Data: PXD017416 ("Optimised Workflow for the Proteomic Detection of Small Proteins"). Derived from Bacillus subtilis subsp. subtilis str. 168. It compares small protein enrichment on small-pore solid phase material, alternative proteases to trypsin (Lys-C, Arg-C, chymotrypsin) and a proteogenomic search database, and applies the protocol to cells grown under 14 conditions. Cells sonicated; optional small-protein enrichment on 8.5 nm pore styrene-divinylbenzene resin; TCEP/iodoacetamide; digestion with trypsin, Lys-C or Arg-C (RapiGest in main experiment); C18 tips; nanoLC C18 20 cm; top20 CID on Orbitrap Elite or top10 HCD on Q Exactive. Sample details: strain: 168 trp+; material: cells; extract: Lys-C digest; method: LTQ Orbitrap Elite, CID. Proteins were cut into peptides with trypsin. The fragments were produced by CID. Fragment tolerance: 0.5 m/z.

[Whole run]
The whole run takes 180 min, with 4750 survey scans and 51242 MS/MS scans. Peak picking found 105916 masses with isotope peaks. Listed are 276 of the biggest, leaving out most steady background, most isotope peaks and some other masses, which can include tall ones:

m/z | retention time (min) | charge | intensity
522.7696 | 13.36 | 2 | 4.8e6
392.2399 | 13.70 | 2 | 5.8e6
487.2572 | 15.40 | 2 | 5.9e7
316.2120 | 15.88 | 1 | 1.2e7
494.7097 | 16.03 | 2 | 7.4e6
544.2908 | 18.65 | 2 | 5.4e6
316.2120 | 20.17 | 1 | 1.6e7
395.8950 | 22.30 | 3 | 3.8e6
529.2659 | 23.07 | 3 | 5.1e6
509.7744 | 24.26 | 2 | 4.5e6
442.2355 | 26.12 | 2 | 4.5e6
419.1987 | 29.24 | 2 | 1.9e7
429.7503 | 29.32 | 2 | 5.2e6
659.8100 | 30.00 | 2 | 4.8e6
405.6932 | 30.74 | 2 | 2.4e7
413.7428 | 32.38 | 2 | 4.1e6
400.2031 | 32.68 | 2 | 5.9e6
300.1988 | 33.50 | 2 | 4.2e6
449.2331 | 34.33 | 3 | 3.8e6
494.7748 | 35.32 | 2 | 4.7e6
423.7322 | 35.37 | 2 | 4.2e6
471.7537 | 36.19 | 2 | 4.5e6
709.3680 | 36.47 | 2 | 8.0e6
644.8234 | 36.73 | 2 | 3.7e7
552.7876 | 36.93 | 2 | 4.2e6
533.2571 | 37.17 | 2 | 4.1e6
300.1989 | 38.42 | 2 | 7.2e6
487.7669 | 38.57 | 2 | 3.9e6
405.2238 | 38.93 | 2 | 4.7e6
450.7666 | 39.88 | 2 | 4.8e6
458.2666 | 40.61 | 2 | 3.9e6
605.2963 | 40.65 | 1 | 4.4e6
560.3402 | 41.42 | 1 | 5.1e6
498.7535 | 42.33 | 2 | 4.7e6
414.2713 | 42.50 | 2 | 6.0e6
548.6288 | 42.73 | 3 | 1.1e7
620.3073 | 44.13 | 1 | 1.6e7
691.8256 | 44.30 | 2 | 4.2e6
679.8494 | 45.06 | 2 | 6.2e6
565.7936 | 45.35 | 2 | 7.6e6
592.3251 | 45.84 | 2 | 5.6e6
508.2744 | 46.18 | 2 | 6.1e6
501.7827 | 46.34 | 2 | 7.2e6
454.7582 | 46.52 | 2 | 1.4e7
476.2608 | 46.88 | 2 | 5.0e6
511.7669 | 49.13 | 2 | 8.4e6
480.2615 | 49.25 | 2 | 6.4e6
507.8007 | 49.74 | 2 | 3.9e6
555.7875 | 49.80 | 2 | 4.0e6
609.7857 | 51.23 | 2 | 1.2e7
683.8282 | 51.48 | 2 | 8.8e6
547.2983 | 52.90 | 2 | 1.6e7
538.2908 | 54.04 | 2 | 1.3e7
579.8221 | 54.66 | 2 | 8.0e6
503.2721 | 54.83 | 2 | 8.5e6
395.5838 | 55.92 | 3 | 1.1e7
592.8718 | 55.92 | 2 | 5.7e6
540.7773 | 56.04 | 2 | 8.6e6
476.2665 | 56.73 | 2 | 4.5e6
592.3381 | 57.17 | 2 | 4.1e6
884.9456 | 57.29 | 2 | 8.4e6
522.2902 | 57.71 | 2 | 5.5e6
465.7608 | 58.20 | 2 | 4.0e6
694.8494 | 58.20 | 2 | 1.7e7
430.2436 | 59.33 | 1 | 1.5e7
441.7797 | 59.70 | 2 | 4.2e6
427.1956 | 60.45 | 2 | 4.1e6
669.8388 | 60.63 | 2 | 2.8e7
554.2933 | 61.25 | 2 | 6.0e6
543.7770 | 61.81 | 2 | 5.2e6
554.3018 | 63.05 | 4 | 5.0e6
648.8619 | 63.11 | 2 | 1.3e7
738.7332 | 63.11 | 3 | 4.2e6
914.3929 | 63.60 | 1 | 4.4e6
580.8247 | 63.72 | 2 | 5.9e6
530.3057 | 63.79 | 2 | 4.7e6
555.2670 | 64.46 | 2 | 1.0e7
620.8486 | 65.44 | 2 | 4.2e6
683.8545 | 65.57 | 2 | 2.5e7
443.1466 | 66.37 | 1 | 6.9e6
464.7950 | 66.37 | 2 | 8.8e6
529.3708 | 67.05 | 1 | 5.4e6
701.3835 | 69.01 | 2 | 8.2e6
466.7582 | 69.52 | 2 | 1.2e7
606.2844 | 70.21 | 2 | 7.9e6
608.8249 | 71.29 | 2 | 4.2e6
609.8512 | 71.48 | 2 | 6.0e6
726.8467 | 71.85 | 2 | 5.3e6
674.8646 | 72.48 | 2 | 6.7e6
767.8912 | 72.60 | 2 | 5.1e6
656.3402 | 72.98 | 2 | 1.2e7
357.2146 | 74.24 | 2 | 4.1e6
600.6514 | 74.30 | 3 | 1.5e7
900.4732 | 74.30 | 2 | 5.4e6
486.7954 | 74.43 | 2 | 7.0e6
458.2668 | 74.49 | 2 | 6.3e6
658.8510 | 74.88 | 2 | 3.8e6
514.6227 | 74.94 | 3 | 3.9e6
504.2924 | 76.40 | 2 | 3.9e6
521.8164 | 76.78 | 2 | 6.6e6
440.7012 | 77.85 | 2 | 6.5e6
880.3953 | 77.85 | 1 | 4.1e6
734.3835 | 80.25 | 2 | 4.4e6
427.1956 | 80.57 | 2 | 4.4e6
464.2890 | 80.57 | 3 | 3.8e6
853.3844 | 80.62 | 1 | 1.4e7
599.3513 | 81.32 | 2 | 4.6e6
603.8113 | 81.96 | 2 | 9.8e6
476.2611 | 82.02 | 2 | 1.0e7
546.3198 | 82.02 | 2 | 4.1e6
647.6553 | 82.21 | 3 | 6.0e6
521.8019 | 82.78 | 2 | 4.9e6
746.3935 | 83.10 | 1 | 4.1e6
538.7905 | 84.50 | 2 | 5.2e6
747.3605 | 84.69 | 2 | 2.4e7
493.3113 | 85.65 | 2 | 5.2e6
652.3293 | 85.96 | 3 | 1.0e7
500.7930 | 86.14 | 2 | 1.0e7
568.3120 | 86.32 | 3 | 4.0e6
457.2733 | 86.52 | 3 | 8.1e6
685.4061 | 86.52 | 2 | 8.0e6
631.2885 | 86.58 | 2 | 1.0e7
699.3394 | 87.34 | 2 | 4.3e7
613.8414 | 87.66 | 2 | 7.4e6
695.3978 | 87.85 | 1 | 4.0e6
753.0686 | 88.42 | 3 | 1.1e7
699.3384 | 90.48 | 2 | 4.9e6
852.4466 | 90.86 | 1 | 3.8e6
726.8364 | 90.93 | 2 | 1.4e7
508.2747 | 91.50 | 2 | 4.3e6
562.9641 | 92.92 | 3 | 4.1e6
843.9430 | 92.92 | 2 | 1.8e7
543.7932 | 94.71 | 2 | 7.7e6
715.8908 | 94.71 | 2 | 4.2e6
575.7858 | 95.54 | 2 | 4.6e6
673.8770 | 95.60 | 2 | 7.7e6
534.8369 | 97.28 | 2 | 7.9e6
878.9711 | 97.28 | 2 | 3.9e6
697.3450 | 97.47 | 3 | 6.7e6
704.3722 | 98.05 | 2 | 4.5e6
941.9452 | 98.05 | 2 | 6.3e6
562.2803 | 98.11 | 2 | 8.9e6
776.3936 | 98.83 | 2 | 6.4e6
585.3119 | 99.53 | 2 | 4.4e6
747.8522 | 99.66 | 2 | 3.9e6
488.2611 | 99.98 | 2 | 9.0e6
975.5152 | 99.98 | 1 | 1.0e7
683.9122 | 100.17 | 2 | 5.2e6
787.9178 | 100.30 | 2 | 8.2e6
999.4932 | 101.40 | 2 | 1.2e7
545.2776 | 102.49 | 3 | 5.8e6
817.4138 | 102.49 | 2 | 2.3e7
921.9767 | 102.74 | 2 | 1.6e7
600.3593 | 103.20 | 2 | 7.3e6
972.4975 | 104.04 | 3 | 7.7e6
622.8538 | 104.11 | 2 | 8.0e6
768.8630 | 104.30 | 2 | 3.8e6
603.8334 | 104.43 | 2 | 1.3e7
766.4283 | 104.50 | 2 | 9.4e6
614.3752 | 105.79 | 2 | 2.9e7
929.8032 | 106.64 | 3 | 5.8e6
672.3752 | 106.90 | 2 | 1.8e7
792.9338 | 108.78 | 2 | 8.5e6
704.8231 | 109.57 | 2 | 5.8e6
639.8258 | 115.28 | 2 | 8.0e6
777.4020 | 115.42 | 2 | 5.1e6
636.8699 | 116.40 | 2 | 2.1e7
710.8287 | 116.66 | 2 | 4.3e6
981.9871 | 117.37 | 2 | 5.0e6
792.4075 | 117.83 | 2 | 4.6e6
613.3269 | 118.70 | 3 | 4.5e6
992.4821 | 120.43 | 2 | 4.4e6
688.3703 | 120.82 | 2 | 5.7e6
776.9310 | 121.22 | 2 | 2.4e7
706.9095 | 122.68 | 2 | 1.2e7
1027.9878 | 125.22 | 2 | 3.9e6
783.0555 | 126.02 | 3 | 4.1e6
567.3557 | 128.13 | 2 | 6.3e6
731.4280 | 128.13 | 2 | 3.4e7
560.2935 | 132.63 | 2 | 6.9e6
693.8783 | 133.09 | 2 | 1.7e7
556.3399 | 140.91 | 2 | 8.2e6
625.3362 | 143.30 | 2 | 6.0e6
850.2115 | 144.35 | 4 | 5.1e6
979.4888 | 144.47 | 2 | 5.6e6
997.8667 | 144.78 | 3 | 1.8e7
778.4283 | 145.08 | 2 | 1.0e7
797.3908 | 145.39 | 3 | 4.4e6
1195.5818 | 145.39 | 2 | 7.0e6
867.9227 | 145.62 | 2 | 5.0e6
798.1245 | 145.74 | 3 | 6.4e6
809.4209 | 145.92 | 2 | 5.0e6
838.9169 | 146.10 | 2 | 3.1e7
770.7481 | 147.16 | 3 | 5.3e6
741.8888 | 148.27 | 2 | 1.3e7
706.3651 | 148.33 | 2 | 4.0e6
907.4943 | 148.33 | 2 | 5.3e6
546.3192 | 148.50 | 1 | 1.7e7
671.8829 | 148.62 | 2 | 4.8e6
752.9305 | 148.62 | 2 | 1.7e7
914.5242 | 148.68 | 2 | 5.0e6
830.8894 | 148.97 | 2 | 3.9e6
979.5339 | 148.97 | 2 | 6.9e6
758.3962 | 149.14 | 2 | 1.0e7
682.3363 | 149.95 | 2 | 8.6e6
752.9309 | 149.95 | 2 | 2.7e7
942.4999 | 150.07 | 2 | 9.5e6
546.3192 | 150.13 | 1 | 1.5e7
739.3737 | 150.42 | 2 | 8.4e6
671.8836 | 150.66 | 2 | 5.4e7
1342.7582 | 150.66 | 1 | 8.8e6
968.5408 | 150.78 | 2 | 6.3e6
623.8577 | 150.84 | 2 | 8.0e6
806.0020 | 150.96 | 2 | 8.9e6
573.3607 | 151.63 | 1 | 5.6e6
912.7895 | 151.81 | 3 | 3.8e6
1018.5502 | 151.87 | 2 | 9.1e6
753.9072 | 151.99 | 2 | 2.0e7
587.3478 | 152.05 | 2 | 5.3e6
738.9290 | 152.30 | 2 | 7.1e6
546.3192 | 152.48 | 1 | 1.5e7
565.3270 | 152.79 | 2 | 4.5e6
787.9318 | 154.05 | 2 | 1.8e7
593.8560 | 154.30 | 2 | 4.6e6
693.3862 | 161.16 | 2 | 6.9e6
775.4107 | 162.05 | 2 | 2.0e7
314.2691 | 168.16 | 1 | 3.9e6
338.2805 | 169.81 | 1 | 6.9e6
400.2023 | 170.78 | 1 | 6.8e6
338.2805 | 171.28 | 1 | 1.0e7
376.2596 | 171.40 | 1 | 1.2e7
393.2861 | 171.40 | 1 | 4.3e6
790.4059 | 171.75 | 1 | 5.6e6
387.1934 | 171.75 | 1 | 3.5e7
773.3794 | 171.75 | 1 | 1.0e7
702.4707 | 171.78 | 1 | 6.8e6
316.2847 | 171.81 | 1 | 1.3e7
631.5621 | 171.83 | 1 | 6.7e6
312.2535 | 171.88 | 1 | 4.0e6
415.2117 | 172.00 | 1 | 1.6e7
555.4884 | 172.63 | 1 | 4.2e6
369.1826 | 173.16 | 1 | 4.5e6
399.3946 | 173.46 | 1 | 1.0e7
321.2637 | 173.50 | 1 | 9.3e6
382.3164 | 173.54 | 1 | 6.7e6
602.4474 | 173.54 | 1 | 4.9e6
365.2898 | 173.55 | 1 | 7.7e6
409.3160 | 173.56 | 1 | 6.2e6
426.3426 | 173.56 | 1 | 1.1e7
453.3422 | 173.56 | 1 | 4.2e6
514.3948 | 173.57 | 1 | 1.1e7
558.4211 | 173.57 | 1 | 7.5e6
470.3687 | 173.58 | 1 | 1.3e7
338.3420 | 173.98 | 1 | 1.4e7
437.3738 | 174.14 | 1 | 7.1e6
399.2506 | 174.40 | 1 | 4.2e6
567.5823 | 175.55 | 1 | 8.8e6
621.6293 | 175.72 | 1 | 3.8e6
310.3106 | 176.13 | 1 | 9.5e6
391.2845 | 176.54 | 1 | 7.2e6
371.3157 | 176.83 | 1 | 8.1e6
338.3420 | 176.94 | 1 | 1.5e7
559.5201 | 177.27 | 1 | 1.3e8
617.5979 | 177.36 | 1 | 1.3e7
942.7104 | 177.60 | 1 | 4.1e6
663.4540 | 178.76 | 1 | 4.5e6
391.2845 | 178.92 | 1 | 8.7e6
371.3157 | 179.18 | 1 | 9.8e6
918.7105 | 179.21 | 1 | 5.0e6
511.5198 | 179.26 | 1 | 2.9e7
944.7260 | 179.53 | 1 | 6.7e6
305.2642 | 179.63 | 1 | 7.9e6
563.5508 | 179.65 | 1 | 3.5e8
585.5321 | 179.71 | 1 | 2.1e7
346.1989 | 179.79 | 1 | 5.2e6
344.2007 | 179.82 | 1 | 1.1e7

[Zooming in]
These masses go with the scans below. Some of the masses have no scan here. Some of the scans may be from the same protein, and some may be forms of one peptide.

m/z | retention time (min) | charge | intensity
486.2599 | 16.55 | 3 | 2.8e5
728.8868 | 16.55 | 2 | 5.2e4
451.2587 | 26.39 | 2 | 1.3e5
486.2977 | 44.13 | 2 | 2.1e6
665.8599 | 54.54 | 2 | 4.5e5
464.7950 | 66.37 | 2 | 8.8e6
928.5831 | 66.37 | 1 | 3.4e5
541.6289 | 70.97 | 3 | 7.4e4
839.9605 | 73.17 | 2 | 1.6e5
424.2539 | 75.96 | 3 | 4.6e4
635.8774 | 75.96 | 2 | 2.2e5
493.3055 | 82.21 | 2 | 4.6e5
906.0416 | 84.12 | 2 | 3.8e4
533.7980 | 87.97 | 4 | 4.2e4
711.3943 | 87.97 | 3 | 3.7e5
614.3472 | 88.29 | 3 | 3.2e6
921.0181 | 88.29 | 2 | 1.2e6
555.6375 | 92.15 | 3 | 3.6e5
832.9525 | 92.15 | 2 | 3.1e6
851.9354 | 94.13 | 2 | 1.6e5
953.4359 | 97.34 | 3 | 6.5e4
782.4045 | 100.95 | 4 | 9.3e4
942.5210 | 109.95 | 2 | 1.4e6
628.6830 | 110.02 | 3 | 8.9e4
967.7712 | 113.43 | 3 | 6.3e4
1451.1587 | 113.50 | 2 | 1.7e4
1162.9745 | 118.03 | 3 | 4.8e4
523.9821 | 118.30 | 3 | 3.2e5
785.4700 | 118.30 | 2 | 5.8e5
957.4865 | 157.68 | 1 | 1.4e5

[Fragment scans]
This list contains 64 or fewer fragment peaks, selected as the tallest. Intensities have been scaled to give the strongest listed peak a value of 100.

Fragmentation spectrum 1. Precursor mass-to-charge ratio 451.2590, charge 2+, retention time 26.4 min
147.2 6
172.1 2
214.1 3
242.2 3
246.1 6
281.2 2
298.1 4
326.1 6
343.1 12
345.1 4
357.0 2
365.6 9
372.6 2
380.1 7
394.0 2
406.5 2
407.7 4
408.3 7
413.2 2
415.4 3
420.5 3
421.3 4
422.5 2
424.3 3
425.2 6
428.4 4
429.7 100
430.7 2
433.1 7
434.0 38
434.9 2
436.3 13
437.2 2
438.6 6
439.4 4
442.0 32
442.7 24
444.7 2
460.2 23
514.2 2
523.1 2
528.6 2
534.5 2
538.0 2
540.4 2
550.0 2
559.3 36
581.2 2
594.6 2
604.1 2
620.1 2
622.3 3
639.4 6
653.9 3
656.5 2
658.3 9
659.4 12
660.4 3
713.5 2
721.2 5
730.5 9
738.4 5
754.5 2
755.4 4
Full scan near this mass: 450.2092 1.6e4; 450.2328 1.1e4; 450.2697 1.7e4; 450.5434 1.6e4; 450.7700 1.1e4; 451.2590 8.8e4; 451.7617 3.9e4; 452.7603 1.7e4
Matched peaks:
147.2	y1
246.1	y2
460.2	y4
559.3	y5
730.5	y6
365.6	y6²⁺
343.1	b3
755.4	b7
326.1	b3-NH3
425.2	b4-NH3
639.4	b6-NH3
738.4	b7-NH3
442.0	precursor-H2O²⁺
Best candidate: GNK(carb)VDVVK, fairly confident

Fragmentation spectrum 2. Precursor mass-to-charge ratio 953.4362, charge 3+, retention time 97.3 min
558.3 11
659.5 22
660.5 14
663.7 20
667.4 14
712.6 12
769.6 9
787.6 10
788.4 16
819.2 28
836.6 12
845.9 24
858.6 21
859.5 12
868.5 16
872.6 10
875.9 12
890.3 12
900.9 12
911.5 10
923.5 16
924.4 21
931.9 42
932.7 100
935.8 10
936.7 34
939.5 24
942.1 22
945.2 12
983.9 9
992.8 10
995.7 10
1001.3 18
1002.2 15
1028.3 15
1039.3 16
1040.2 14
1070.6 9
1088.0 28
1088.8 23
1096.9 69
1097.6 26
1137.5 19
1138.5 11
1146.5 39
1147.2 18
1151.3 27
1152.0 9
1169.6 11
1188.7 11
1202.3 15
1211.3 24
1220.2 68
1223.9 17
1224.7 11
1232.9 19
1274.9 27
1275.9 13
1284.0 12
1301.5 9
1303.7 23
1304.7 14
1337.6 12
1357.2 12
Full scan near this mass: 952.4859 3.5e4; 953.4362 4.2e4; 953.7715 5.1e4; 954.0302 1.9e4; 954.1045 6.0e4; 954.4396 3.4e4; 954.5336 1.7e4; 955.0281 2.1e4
Matched peaks:
659.5	y5
787.6	y6
858.6	y7
1188.7	y10
1303.7	y11
995.7	y17²⁺
1039.3	y18²⁺
1096.9	y19²⁺
1146.5	y20²⁺
1301.5	y22²⁺
667.4	b6
1070.6	b10
1169.6	b11
663.7	b12²⁺
1001.3	b18²⁺
1151.3	b21²⁺
1232.9	b22²⁺
558.3	y4 or y14-H2O³⁺
859.5	y7 isotope
1304.7	y11 isotope
Best candidate: GEAYFVDSNSVRVMDENSAQTYTFK, confident

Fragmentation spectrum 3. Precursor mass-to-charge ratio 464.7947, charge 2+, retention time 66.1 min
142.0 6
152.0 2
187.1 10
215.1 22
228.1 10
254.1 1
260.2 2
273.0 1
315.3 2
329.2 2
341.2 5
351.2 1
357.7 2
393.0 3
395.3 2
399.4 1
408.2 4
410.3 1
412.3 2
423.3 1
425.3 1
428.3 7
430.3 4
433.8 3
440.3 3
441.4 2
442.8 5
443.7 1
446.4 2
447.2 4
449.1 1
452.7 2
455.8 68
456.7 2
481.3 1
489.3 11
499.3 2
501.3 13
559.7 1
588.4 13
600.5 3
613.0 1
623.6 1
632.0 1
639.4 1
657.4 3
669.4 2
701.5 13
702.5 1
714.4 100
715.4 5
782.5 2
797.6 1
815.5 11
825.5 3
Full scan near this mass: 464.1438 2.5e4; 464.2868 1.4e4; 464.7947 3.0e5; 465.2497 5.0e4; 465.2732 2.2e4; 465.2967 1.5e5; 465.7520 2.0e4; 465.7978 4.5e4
Matched peaks:
260.2	y2
430.3	y4
501.3	y5
600.5	y6
657.4	y7
714.4	y8
815.5	y9
408.2	y9²⁺
215.1	b2
329.2	b4
428.3	b5
782.5	b9
412.3	y4-H2O
187.1	a2
455.8	precursor-H2O²⁺
715.4	y8 isotope
Best candidate: LTGGVAGLLK, confident

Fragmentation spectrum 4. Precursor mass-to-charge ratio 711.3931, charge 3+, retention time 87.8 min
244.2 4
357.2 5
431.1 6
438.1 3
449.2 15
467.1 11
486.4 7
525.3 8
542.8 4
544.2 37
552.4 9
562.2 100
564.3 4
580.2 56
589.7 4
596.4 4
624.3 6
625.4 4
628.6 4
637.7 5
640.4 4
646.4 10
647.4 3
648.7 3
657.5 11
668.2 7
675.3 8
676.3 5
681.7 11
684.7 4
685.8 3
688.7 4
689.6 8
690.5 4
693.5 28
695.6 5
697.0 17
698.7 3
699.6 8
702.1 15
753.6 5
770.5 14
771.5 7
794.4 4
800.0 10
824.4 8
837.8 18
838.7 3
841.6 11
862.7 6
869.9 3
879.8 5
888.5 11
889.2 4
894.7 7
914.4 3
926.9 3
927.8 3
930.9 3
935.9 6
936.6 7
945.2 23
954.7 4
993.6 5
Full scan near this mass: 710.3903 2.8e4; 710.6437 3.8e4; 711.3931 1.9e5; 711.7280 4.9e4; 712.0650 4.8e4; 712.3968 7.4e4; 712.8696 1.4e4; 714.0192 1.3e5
Matched peaks:
244.2	y2
486.4	y4
657.5	y5
770.5	y6
841.6	y7
954.7	y8
646.4	b12²⁺
681.7	b13²⁺
888.5	b16²⁺
945.2	b17²⁺
993.6	b18²⁺
771.5	y6 isotope
Best candidate: YSERVLNSTGALALK(carb)EIPK, fairly confident

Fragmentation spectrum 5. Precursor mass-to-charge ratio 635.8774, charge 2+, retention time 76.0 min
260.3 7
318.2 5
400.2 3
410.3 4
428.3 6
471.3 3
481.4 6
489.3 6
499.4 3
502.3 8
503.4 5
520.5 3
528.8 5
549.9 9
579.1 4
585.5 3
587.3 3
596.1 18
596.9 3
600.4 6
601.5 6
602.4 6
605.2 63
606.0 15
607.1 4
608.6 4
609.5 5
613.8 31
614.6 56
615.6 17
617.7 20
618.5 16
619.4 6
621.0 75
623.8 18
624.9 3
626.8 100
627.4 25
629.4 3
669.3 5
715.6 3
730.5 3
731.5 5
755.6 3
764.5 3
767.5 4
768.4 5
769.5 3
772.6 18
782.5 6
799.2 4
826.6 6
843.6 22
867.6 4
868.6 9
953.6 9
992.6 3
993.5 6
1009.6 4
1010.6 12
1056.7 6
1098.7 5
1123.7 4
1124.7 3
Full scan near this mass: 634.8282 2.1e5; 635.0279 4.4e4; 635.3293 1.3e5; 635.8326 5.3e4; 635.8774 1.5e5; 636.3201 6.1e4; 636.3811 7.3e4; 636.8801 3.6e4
Against scan 3, the neutral mass is about 342.17 Da heavier. Shared peaks include that scan's b5 and b9. Shifted by that mass: scan 3's y2 to 602.4 (y5 here), y4 to 772.6 (y7 here), y5 to 843.6 (y8 here), y8 to 1056.7 (y11 here).
Matched peaks:
318.2	y3
489.3	y4
602.4	y5
715.6	y6
772.6	y7
843.6	y8
1056.7	y11
428.3	b5
499.4	b6
782.5	b9
953.6	b10
1010.6	b11
1124.7	b12
585.5	y5-NH3
755.6	y7-NH3
826.6	y8-NH3
410.3	b5-H2O
481.4	b6-H2O
764.5	b9-H2O
992.6	b11-H2O
993.5	b11-NH3
626.8	precursor-H2O²⁺
Best candidate: LTGGVAGLLK(carb)GNK, fairly confident

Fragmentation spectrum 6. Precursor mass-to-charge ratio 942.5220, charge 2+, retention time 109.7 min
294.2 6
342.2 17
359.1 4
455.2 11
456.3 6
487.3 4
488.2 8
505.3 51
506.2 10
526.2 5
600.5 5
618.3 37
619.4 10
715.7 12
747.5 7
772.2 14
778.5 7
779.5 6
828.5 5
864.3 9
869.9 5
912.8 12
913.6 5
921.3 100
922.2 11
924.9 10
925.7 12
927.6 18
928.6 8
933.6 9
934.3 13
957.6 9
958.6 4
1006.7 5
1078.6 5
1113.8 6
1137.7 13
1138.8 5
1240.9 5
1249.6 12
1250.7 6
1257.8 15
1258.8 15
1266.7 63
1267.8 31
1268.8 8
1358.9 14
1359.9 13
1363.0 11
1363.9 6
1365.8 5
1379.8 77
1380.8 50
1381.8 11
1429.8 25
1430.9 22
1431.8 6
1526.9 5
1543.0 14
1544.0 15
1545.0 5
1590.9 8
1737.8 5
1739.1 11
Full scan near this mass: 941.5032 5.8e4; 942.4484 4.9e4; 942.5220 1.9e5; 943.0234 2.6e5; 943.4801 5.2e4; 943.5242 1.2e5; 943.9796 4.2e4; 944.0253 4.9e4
Matched peaks:
294.2	y2
505.3	y4
618.3	y5
747.5	y6
957.6	y8
1113.8	y9
1257.8	y11
1358.9	y12
1429.8	y13
715.7	y13²⁺
1543.0	y14
772.2	y14²⁺
828.5	y15²⁺
864.3	y16²⁺
342.2	b3
455.2	b4
927.6	b9
1137.7	b11
1266.7	b12
1379.8	b13
1590.9	b15
1737.8	b16
487.3	y4-H2O
488.2	y4-NH3
600.5	y5-H2O
1006.7	b10-H2O
1249.6	b12-NH3
933.6	precursor-H2O²⁺
506.2	y4 isotope
619.4	y5 isotope
928.6	b9 isotope
958.6	y8 isotope
1138.8	b11 isotope
1250.7	b12-NH3 isotope
1267.8	b12 isotope
1359.9	y12 isotope
1380.8	b13 isotope
1430.9	y13 isotope
1544.0	y14 isotope
Best candidate: (carb)-NAIIATGSRPIELPNFK, fairly confident

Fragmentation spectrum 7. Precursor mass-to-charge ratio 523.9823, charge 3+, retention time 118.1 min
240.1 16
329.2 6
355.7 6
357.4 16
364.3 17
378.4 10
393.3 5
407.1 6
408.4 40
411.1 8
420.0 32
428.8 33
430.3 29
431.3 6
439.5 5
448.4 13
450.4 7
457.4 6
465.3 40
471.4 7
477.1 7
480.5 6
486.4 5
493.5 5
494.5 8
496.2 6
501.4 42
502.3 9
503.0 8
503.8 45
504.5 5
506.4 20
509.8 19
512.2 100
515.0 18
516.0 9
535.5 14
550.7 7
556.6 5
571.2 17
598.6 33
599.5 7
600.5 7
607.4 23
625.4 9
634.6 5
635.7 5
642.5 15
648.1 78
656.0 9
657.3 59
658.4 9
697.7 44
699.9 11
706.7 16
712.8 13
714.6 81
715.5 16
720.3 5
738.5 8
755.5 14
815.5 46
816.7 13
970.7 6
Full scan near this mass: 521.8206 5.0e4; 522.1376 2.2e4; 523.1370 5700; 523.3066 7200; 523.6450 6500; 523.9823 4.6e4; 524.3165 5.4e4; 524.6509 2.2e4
Against scan 3, this peptide measures about 641.35 Da heavier. Shared peaks include that scan's y4, y5, y8, y9 and y9²⁺. Shifted by that mass: scan 3's b4 to 970.7 (b10 here).
Matched peaks:
430.3	y4
501.4	y5
714.6	y8
815.5	y9
408.4	y9²⁺
550.7	y11²⁺
607.4	y12²⁺
706.7	y14²⁺
471.4	b5
642.5	b6
755.5	b7
378.4	b7²⁺
428.8	b8²⁺
457.4	b9²⁺
970.7	b10
535.5	b11²⁺
571.2	b12²⁺
656.0	b14²⁺
712.8	b15²⁺
240.1	b3-H2O
625.4	b6-NH3
738.5	b7-NH3
420.0	b8-H2O²⁺
448.4	b9-H2O²⁺
657.3	y7 or y13²⁺
431.3	y4 isotope
502.3	y5 isotope
715.5	y8 isotope
816.7	y9 isotope
Best candidate: ASVVNK(carb)LTGGVAGLLK, fairly confident

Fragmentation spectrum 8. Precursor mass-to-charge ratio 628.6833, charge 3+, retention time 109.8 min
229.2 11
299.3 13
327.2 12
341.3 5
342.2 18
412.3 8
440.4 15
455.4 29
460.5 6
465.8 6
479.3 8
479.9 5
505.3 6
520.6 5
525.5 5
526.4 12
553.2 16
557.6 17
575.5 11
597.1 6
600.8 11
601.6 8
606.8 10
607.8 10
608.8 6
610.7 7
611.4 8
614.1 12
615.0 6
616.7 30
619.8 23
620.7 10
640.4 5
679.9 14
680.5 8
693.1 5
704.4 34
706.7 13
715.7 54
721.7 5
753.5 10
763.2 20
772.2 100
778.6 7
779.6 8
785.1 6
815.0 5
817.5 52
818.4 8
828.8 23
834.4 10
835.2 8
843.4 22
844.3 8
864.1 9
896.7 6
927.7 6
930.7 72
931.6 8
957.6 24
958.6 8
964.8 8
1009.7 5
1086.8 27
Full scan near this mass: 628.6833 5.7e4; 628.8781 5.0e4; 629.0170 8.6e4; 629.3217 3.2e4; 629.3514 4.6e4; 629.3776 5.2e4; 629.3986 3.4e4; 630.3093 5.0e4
The same neutral mass as scan 6, at another charge and at about the same time. Shared peaks include that scan's b4, b9, y4, y8, y13²⁺, y14²⁺, y15²⁺ and y16²⁺.
Matched peaks:
505.3	y4
957.6	y8
479.3	y8²⁺
557.6	y9²⁺
679.9	y12²⁺
715.7	y13²⁺
772.2	y14²⁺
828.8	y15²⁺
864.1	y16²⁺
229.2	b2
342.2	b3
455.4	b4
526.4	b5
927.7	b9
706.7	y13-H2O²⁺
763.2	y14-H2O²⁺
753.5	b8-H2O
958.6	y8 isotope
Best candidate: (carb)-NAIIATGSRPIELPNFK, fairly confident

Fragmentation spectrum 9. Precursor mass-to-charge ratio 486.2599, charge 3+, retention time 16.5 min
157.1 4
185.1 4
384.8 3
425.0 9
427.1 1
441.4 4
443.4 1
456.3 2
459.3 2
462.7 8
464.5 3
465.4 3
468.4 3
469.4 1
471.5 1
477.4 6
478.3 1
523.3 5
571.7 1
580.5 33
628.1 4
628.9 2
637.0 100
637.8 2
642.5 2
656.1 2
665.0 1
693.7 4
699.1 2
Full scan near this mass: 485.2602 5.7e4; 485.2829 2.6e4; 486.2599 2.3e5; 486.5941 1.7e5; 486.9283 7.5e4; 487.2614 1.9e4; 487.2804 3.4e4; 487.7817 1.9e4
Matched peaks:
580.5	y10²⁺
637.0	y11²⁺
425.0	y11³⁺
693.7	y12²⁺
462.7	y12³⁺
185.1	b2
465.4	b5-H2O
157.1	a2
Best candidate: ALINAGHRYENAK, confident

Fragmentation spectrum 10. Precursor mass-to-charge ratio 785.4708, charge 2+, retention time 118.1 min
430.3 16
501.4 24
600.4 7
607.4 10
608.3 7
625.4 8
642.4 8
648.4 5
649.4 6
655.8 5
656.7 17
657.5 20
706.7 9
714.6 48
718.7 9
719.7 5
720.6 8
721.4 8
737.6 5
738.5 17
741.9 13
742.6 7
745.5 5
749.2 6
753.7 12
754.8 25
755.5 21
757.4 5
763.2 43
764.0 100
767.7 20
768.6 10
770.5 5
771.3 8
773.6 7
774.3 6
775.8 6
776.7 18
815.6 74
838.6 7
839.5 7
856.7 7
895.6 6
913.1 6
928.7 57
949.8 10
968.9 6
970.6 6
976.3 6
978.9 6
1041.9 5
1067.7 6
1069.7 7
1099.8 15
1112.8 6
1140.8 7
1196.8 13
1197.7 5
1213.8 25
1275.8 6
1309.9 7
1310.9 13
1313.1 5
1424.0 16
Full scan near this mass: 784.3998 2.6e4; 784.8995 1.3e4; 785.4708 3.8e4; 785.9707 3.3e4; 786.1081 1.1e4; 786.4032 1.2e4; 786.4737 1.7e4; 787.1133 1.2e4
Same neutral mass as scan 7, at another charge and at about the same time. The peaks in common include scan 7's b7, b10, y4, y5, y8, y9, y12²⁺ and y14²⁺.
Matched peaks:
430.3	y4
501.4	y5
600.4	y6
657.5	y7
714.6	y8
815.6	y9
928.7	y10
1099.8	y11
1213.8	y12
607.4	y12²⁺
706.7	y14²⁺
642.4	b6
755.5	b7
856.7	b8
970.6	b10
1069.7	b11
1140.8	b12
1197.7	b13
1310.9	b14
1424.0	b15
1196.8	y12-NH3
625.4	b6-NH3
737.6	b7-H2O
738.5	b7-NH3
838.6	b8-H2O
839.5	b8-NH3
895.6	b9-H2O
1112.8	a12
776.7	precursor-H2O²⁺
Best candidate: ASVVNK(carb)LTGGVAGLLK, fairly confident

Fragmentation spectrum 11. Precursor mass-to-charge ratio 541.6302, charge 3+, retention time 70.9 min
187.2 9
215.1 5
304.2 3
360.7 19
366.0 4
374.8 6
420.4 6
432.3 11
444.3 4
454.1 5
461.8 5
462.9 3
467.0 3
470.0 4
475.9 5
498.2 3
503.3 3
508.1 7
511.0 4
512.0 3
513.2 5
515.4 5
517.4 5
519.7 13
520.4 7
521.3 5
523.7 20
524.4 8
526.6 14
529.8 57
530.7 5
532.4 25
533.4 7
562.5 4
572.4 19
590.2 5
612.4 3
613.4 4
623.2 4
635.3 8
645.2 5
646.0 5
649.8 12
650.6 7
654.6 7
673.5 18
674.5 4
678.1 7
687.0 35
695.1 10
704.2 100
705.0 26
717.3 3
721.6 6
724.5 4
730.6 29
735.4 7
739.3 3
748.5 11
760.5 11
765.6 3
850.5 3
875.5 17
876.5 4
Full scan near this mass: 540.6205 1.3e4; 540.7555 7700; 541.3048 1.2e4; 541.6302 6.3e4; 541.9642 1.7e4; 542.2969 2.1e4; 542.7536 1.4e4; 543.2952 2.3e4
Matched peaks:
444.3	y4
515.4	y5
572.4	y6
673.5	y7
760.5	y8
875.5	y9
687.0	y13²⁺
635.3	b5
748.5	b6
432.3	b7²⁺
475.9	b8²⁺
526.6	b9²⁺
674.5	y7 isotope
876.5	y9 isotope
Best candidate: YSERVLN(deam)STGALALK, confident

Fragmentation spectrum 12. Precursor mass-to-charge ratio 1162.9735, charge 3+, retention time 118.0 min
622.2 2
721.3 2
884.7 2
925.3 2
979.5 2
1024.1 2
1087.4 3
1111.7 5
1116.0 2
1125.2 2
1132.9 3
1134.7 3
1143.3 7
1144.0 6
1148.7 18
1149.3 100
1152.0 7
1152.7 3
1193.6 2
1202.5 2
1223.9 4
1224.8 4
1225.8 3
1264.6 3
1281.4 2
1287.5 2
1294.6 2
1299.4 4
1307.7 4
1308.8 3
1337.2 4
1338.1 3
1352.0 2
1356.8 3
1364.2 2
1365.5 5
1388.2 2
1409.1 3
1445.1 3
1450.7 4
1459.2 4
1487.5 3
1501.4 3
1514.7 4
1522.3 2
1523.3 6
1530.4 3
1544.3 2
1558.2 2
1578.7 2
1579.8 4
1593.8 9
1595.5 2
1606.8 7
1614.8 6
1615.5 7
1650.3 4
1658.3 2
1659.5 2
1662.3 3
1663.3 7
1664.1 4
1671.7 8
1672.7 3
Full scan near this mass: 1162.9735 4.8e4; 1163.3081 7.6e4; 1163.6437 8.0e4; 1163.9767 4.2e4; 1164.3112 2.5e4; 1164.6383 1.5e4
Matched peaks:
1132.9	y20²⁺
884.7	b9
1223.9	b12
1337.2	b13
1307.7	b23²⁺
1614.8	b30²⁺
1224.8	b12 isotope
1338.1	b13 isotope
Best candidate: NAIIATGSRPIELPNFK(carb)YSERVLNSTGALALK, doubtful

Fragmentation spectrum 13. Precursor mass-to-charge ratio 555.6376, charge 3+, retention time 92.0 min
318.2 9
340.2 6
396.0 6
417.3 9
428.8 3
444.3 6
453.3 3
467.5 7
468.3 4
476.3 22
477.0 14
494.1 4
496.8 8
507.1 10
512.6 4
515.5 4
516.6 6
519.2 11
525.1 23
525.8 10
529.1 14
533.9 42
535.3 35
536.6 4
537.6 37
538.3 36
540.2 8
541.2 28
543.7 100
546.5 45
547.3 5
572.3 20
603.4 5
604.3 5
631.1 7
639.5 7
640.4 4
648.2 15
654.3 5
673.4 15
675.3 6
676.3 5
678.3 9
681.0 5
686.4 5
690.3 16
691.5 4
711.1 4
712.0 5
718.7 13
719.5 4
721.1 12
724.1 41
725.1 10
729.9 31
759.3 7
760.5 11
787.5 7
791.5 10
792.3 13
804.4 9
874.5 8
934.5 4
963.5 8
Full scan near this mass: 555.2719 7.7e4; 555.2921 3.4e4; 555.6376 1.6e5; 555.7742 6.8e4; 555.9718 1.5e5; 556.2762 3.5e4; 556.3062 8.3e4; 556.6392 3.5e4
Relative to scan 11, the neutral mass is about 42.02 Da heavier. Recurring here: scan 11's y4, y5, y6, y7 and y8. Moved by the same mass, divided by the ion's charge: scan 11's b7²⁺ to 453.3, b8²⁺ to 496.8.
Matched peaks:
444.3	y4
515.5	y5
572.3	y6
673.4	y7
760.5	y8
874.5	y9
543.7	y11²⁺
686.4	y13²⁺
729.9	y14²⁺
678.3	b5
791.5	b6
453.3	b7²⁺
496.8	b8²⁺
721.1	y14-H2O²⁺
538.3	b9-H2O²⁺
Best candidate: (carb)-YSERVLNSTGALALK, fairly confident

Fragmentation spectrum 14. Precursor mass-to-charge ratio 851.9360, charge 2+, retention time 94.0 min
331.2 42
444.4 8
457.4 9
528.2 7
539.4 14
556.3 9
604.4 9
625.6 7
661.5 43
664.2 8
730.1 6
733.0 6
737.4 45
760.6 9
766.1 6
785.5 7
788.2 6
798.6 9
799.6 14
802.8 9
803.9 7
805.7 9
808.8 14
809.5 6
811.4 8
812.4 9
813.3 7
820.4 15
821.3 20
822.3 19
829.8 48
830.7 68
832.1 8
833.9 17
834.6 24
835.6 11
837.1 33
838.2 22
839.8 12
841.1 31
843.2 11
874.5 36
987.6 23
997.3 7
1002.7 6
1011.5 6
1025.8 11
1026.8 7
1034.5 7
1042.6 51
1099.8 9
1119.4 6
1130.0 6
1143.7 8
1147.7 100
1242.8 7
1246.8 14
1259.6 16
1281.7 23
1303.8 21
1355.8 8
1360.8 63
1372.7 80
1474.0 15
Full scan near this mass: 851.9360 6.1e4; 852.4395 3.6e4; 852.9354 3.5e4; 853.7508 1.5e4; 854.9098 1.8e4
Matched peaks:
331.2	y3
444.4	y4
604.4	y5
661.5	y6
760.6	y7
874.5	y8
987.6	y9
1147.7	y10
1246.8	y11
1303.8	y12
1360.8	y13
1474.0	y14
737.4	y14²⁺
788.2	y15²⁺
457.4	b5
556.3	b6
1042.6	b10
1099.8	b11
1259.6	b12
1372.7	b13
539.4	b6-NH3
1355.8	b13-NH3
843.2	precursor-H2O²⁺
Best candidate: (cam)-ATLGGVC(cam)LNVGC(cam)IPSK, leaning

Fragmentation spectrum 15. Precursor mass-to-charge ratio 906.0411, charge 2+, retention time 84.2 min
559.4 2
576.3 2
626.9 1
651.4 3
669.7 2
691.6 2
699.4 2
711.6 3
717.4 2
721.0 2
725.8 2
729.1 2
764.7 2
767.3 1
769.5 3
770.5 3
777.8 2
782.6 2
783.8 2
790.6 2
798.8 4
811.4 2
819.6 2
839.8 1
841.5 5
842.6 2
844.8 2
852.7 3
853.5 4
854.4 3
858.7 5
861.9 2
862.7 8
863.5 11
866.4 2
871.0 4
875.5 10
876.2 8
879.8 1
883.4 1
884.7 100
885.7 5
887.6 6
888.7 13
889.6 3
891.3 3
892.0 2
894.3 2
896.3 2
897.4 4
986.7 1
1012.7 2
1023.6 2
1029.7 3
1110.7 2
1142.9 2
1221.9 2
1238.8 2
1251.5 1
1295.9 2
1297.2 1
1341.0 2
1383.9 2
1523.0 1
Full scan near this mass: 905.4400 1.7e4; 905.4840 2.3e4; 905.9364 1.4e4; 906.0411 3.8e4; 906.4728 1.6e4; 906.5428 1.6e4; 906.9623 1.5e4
Matched peaks:
858.7	y8
1029.7	y9
1142.9	y10
782.6	b9
1012.7	y9-NH3
651.4	b8-H2O
897.4	precursor-H2O²⁺
Best candidate: LTGGVAGLLK(carb)GNKVDVVK, doubtful; else LTGGVAGLLKGNK(carb)VDVVK, doubtful

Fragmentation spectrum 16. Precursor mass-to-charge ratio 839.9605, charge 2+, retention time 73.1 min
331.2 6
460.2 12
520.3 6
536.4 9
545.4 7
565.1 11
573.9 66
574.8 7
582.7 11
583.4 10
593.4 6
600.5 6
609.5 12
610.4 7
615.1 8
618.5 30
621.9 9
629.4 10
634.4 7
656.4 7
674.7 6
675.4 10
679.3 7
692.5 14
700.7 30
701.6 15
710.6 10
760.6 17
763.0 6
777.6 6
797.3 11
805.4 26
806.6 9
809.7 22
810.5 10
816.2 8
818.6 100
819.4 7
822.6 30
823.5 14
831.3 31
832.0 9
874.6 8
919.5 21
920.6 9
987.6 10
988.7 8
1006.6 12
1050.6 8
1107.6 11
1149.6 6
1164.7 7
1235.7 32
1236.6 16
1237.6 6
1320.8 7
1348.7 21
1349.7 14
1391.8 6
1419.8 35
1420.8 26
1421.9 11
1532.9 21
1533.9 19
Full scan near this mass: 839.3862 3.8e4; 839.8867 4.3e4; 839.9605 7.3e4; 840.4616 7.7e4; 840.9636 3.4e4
Against scan 13, this peptide measures about 14.02 Da heavier. The peaks in common include scan 13's y8 and y9. Shifted by that mass: that scan's b5 to 692.5, b6 to 805.4.
Matched peaks:
331.2	y3
760.6	y8
874.6	y9
987.6	y10
621.9	y12²⁺
593.4	b4
692.5	b5
805.4	b6
919.5	b7
1006.6	b8
1107.6	b9
1164.7	b10
1235.7	b11
618.5	b11²⁺
1348.7	b12
1419.8	b13
710.6	b13²⁺
1532.9	b14
656.4	y7-NH3
675.4	b5-NH3
573.9	b10-H2O²⁺
777.6	a6
1320.8	a12
1391.8	a13
831.3	precursor-H2O²⁺
806.6	b6 isotope
920.6	b7 isotope
1236.6	b11 isotope
1349.7	b12 isotope
1420.8	b13 isotope
1533.9	b14 isotope
Best candidate: (cam)-YSERVLNSTGALALK, leaning

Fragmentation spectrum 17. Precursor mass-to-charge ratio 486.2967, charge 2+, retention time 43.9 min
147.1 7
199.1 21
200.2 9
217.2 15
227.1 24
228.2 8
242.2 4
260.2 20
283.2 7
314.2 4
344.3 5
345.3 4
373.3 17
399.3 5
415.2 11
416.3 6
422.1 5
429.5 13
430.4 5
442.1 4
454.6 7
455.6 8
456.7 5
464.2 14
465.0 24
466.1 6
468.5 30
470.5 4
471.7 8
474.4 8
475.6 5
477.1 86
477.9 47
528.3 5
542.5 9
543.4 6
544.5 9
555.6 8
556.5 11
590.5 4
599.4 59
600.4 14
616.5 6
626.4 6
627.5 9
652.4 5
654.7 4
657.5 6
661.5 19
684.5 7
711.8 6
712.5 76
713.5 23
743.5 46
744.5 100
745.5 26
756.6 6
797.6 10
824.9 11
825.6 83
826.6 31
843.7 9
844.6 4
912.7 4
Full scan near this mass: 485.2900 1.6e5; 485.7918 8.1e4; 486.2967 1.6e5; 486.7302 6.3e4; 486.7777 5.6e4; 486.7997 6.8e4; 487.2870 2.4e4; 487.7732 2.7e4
Matched peaks:
147.1	y1
260.2	y2
373.3	y3
399.3	b3
470.5	b4
599.4	b5
712.5	b6
825.6	b7
242.2	y2-H2O
684.5	a6
797.6	a7 or y7-H2O
477.1	precursor-H2O²⁺
600.4	b5 isotope
713.5	b6 isotope
826.6	b7 isotope
Best candidate: REIAEILK, leaning

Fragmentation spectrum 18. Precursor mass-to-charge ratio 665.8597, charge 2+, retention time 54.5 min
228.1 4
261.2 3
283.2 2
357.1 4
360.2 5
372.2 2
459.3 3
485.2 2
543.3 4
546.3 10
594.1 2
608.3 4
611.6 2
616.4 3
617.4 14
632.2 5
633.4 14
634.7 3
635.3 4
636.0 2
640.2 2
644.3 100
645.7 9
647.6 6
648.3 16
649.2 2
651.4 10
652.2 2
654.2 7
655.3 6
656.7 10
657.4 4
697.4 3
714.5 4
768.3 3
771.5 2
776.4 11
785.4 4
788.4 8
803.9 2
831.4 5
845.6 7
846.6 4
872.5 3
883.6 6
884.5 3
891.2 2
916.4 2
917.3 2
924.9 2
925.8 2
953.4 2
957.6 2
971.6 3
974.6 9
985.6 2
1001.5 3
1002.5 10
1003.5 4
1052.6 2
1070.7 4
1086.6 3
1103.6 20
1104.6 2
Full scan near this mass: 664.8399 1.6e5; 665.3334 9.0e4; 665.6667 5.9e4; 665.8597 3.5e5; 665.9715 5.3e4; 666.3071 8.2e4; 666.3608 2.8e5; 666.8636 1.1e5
Matched peaks:
261.2	y2
360.2	y3
459.3	y4
546.3	y5
617.4	y6
788.4	y7
974.6	y8
1103.6	y9
616.4	y10²⁺
228.1	b2
357.1	b3
543.3	b4
714.5	b5
785.4	b6
872.5	b7
971.6	b8
1070.7	b9
771.5	y7-NH3
957.6	y8-NH3
1086.6	y9-NH3
697.4	b5-NH3
768.3	b6-NH3
1052.6	b9-H2O
656.7	precursor-H2O²⁺
1104.6	y9 isotope
Best candidate: VQEWK(carb)ASVVNK, fairly confident

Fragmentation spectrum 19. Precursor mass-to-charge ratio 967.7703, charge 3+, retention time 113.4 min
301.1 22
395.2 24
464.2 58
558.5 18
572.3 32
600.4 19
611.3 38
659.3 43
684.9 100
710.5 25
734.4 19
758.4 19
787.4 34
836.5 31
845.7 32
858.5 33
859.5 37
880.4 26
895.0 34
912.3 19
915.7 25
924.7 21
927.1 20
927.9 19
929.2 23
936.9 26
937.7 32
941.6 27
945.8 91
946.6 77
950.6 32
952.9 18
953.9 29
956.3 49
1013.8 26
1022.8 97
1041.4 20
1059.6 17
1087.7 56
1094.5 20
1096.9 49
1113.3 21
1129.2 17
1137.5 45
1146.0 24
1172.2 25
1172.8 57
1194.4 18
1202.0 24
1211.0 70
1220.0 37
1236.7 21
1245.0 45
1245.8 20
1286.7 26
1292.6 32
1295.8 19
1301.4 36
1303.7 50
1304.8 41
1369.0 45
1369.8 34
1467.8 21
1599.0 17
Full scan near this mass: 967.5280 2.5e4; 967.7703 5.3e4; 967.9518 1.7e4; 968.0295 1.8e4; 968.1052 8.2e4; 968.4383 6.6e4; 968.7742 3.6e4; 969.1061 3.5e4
Compared with scan 2, this peptide measures about 43.00 Da heavier. The peaks in common include scan 2's y5, y6, y7, y11, y19²⁺, y20²⁺ and y22²⁺. Shifted by that mass, divided by the ion's charge: scan 2's b6 to 710.5, b12²⁺ to 684.9, b18²⁺ to 1022.8, b21²⁺ to 1172.8.
Matched peaks:
395.2	y3
558.5	y4
659.3	y5
787.4	y6
858.5	y7
945.8	y8
1059.6	y9
1303.7	y11
845.7	y14²⁺
895.0	y15²⁺
1096.9	y19²⁺
1146.0	y20²⁺
1220.0	y21²⁺
1301.4	y22²⁺
301.1	b3
464.2	b4
611.3	b5
710.5	b6
912.3	b8
684.9	b12²⁺
1467.8	b13
734.4	b13²⁺
1599.0	b14
1022.8	b18²⁺
1172.8	b21²⁺
1286.7	y11-NH3
1194.4	b11-H2O
1013.8	b18-H2O²⁺
1295.8	b23-H2O²⁺
758.4	y13-H2O²⁺ or y20-H2O³⁺
1113.3	b10 or b20-H2O²⁺
Best candidate: (carb)-GEAYFVDSNSVRVMDENSAQTYTFK, fairly confident

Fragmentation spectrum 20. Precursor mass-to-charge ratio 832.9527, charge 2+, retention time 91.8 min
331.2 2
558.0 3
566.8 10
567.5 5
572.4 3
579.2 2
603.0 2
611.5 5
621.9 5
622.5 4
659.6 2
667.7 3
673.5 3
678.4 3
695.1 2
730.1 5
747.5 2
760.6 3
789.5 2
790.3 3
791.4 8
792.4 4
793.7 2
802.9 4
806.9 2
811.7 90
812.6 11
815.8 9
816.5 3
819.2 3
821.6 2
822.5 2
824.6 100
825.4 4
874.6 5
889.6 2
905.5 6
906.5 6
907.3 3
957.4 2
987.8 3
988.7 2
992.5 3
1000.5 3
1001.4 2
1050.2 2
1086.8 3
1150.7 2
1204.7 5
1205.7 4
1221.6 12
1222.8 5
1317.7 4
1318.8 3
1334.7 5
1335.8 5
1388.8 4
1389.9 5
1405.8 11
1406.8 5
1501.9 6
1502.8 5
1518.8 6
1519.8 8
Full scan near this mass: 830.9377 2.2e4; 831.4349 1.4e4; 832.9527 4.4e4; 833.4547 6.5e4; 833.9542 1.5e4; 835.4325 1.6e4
Same neutral mass as scan 13, in a different charge state and at about the same time. The peaks in common include scan 13's b5, b6, y6, y7, y8, y9 and y14²⁺.
Matched peaks:
331.2	y3
572.4	y6
673.5	y7
760.6	y8
874.6	y9
1086.8	y11
730.1	y14²⁺
579.2	b4
678.4	b5
791.4	b6
905.5	b7
992.5	b8
1150.7	b10
1221.6	b11
1334.7	b12
1405.8	b13
1518.8	b14
566.8	b10-H2O²⁺
1204.7	b11-NH3
1317.7	b12-NH3
1388.8	b13-NH3
1501.9	b14-NH3
792.4	b6 isotope
1205.7	b11-NH3 isotope
1222.8	b11 isotope
1318.8	b12-NH3 isotope
1335.8	b12 isotope
1406.8	b13 isotope
1502.8	b14-NH3 isotope
Best candidate: (carb)-YSERVLNSTGALALK, fairly confident

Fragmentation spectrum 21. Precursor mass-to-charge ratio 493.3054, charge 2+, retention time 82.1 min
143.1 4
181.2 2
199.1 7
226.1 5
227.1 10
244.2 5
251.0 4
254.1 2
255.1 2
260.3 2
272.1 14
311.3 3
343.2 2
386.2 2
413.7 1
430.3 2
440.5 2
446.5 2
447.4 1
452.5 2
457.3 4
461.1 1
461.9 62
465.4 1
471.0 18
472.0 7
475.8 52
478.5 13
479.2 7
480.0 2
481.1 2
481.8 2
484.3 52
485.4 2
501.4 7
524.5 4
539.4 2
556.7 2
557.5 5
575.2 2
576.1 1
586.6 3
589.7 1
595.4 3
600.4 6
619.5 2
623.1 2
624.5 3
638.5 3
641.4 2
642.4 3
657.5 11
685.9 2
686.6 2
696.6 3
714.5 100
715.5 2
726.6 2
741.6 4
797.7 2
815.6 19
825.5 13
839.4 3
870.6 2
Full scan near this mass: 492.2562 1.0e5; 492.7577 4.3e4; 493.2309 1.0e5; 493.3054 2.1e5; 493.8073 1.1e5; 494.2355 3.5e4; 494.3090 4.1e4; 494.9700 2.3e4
Compared with scan 3, this peptide measures about 57.02 Da heavier. Shared peaks include that scan's y4, y5, y6, y7, y8 and y9. Moved by the same mass: scan 3's b2 to 272.1, b9 to 839.4.
Matched peaks:
430.3	y4
501.4	y5
600.4	y6
657.5	y7
714.5	y8
815.6	y9
272.1	b2
839.4	b9
254.1	b2-H2O
311.3	b3-H2O
595.4	b7-H2O
143.1	a1
244.2	a2
457.3	a5
484.3	precursor-H2O²⁺
715.5	y8 isotope
Best candidate: (cam)-LTGGVAGLLK, leaning

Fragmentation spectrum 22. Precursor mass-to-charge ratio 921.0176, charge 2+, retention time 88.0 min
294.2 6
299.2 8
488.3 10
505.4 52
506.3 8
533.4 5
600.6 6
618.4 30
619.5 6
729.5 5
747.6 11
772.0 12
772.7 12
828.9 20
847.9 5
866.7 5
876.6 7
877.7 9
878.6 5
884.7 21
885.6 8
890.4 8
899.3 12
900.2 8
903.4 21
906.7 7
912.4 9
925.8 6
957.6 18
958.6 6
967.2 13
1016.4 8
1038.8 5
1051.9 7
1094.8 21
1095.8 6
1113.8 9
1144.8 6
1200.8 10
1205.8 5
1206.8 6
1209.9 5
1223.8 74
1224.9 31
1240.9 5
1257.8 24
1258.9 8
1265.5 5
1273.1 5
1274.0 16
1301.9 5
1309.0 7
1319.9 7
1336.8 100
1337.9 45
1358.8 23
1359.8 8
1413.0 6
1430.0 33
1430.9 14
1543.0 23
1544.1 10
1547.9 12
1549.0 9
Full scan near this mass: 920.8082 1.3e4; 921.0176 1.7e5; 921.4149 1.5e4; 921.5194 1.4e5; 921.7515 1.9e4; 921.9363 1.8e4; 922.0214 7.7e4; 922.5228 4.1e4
Against scan 8, this peptide measures about 43.01 Da lighter. The peaks in common include that scan's y4, y8 and y14²⁺. Moved by the same mass: that scan's b3 to 299.2, b9 to 884.7.
Matched peaks:
294.2	y2
505.4	y4
618.4	y5
747.6	y6
957.6	y8
1113.8	y9
1200.8	y10
1257.8	y11
1358.8	y12
1430.0	y13
1543.0	y14
772.0	y14²⁺
299.2	b3
884.7	b9
1094.8	b11
1223.8	b12
1336.8	b13
1547.9	b15
488.3	y4-NH3
600.6	y5-H2O
729.5	y6-H2O
866.7	b9-H2O
1205.8	b12-H2O
1206.8	b12-NH3
1319.9	b13-NH3
912.4	precursor-H2O²⁺
506.3	y4 isotope
619.5	y5 isotope
885.6	b9 isotope
958.6	y8 isotope
1224.9	b12 isotope
1258.9	y11 isotope
1337.9	b13 isotope
1359.8	y12 isotope
1430.9	y13 isotope
1544.1	y14 isotope
1549.0	b15 isotope
Best candidate: NAIIATGSRPIELPNFK, confident

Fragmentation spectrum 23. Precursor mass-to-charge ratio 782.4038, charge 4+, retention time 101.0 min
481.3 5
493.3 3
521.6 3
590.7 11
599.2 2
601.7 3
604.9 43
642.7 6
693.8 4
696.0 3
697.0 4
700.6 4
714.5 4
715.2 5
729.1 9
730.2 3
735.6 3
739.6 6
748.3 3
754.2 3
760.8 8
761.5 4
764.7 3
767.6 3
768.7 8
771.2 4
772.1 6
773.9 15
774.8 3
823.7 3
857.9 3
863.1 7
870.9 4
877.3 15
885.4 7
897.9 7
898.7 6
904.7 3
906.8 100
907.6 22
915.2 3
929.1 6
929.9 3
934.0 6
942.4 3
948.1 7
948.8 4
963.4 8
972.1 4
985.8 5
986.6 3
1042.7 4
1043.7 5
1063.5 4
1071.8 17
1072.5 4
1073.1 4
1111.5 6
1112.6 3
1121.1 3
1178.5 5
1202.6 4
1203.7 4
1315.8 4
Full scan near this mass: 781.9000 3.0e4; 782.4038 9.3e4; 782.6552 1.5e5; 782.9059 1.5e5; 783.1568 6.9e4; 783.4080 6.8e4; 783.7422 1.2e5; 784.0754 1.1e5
Matched peaks:
729.1	y13²⁺
857.9	y15²⁺
906.8	y16²⁺
604.9	y16³⁺
963.4	y17²⁺
1071.8	y19²⁺
1121.1	y20²⁺
877.3	y23³⁺
1202.6	b12
481.3	b6-H2O
1203.7	b12 isotope
Best candidate: ATLGGVC(cam)LNVGC(cam)IPSK(carb)ALINAGHRYENAK, doubtful

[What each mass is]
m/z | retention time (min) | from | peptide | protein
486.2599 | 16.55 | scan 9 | ALINAGHRYENAK | pdhD
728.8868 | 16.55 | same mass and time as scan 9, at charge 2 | ALINAGHRYENAK | pdhD
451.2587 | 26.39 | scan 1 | GNK(carb)VDVVK | pdhD
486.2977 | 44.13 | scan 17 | REIAEILK (uncertain) | rpsH, if the peptide is right
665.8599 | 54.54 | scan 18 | VQEWK(carb)ASVVNK | pdhD
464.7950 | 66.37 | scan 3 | LTGGVAGLLK | pdhD
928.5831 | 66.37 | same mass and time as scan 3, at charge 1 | LTGGVAGLLK | pdhD
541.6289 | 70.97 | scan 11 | YSERVLN(deam)STGALALK | pdhD
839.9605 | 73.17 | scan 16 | (cam)-YSERVLNSTGALALK (uncertain) | pdhD, if the peptide is right
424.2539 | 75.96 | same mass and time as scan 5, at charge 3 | LTGGVAGLLK(carb)GNK | pdhD
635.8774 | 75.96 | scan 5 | LTGGVAGLLK(carb)GNK | pdhD
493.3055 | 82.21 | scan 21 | (cam)-LTGGVAGLLK (uncertain) | pdhD, if the peptide is right
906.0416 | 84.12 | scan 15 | LTGGVAGLLK(carb)GNKVDVVK (only a guess) | pdhD, if the peptide is right
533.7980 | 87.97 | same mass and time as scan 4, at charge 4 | YSERVLNSTGALALK(carb)EIPK | pdhD
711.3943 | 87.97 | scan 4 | YSERVLNSTGALALK(carb)EIPK | pdhD
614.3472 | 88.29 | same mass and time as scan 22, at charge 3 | NAIIATGSRPIELPNFK | pdhD
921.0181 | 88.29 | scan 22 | NAIIATGSRPIELPNFK | pdhD
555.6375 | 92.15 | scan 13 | (carb)-YSERVLNSTGALALK | pdhD
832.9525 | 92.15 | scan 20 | (carb)-YSERVLNSTGALALK | pdhD
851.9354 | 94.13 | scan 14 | (cam)-ATLGGVC(cam)LNVGC(cam)IPSK (uncertain) | pdhD, if the peptide is right
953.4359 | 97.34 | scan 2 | GEAYFVDSNSVRVMDENSAQTYTFK | pdhD
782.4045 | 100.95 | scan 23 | ATLGGVC(cam)LNVGC(cam)IPSK(carb)ALINAGHRYENAK (only a guess) | pdhD, if the peptide is right
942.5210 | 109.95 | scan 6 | (carb)-NAIIATGSRPIELPNFK | pdhD
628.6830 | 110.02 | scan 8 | (carb)-NAIIATGSRPIELPNFK | pdhD
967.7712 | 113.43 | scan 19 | (carb)-GEAYFVDSNSVRVMDENSAQTYTFK | pdhD
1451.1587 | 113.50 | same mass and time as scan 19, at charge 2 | (carb)-GEAYFVDSNSVRVMDENSAQTYTFK | pdhD
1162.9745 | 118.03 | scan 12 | NAIIATGSRPIELPNFK(carb)YSERVLNSTGALALK (only a guess) | pdhD, if the peptide is right
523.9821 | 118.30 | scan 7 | ASVVNK(carb)LTGGVAGLLK | pdhD
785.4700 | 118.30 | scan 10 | ASVVNK(carb)LTGGVAGLLK | pdhD
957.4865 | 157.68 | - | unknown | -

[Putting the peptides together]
- Scans 1, 2, 3, 4, 5, 6, 7, 8, 9, 10, 11, 13, 18, 19, 20 and 22: 10 peptides of Dihydrolipoyl dehydrogenase (pdhD, P21880). These scans cover residues 57-69 and 88-177 of its 470 residues. Scans 12, 14, 15, 16, 21 and 23 may belong here too.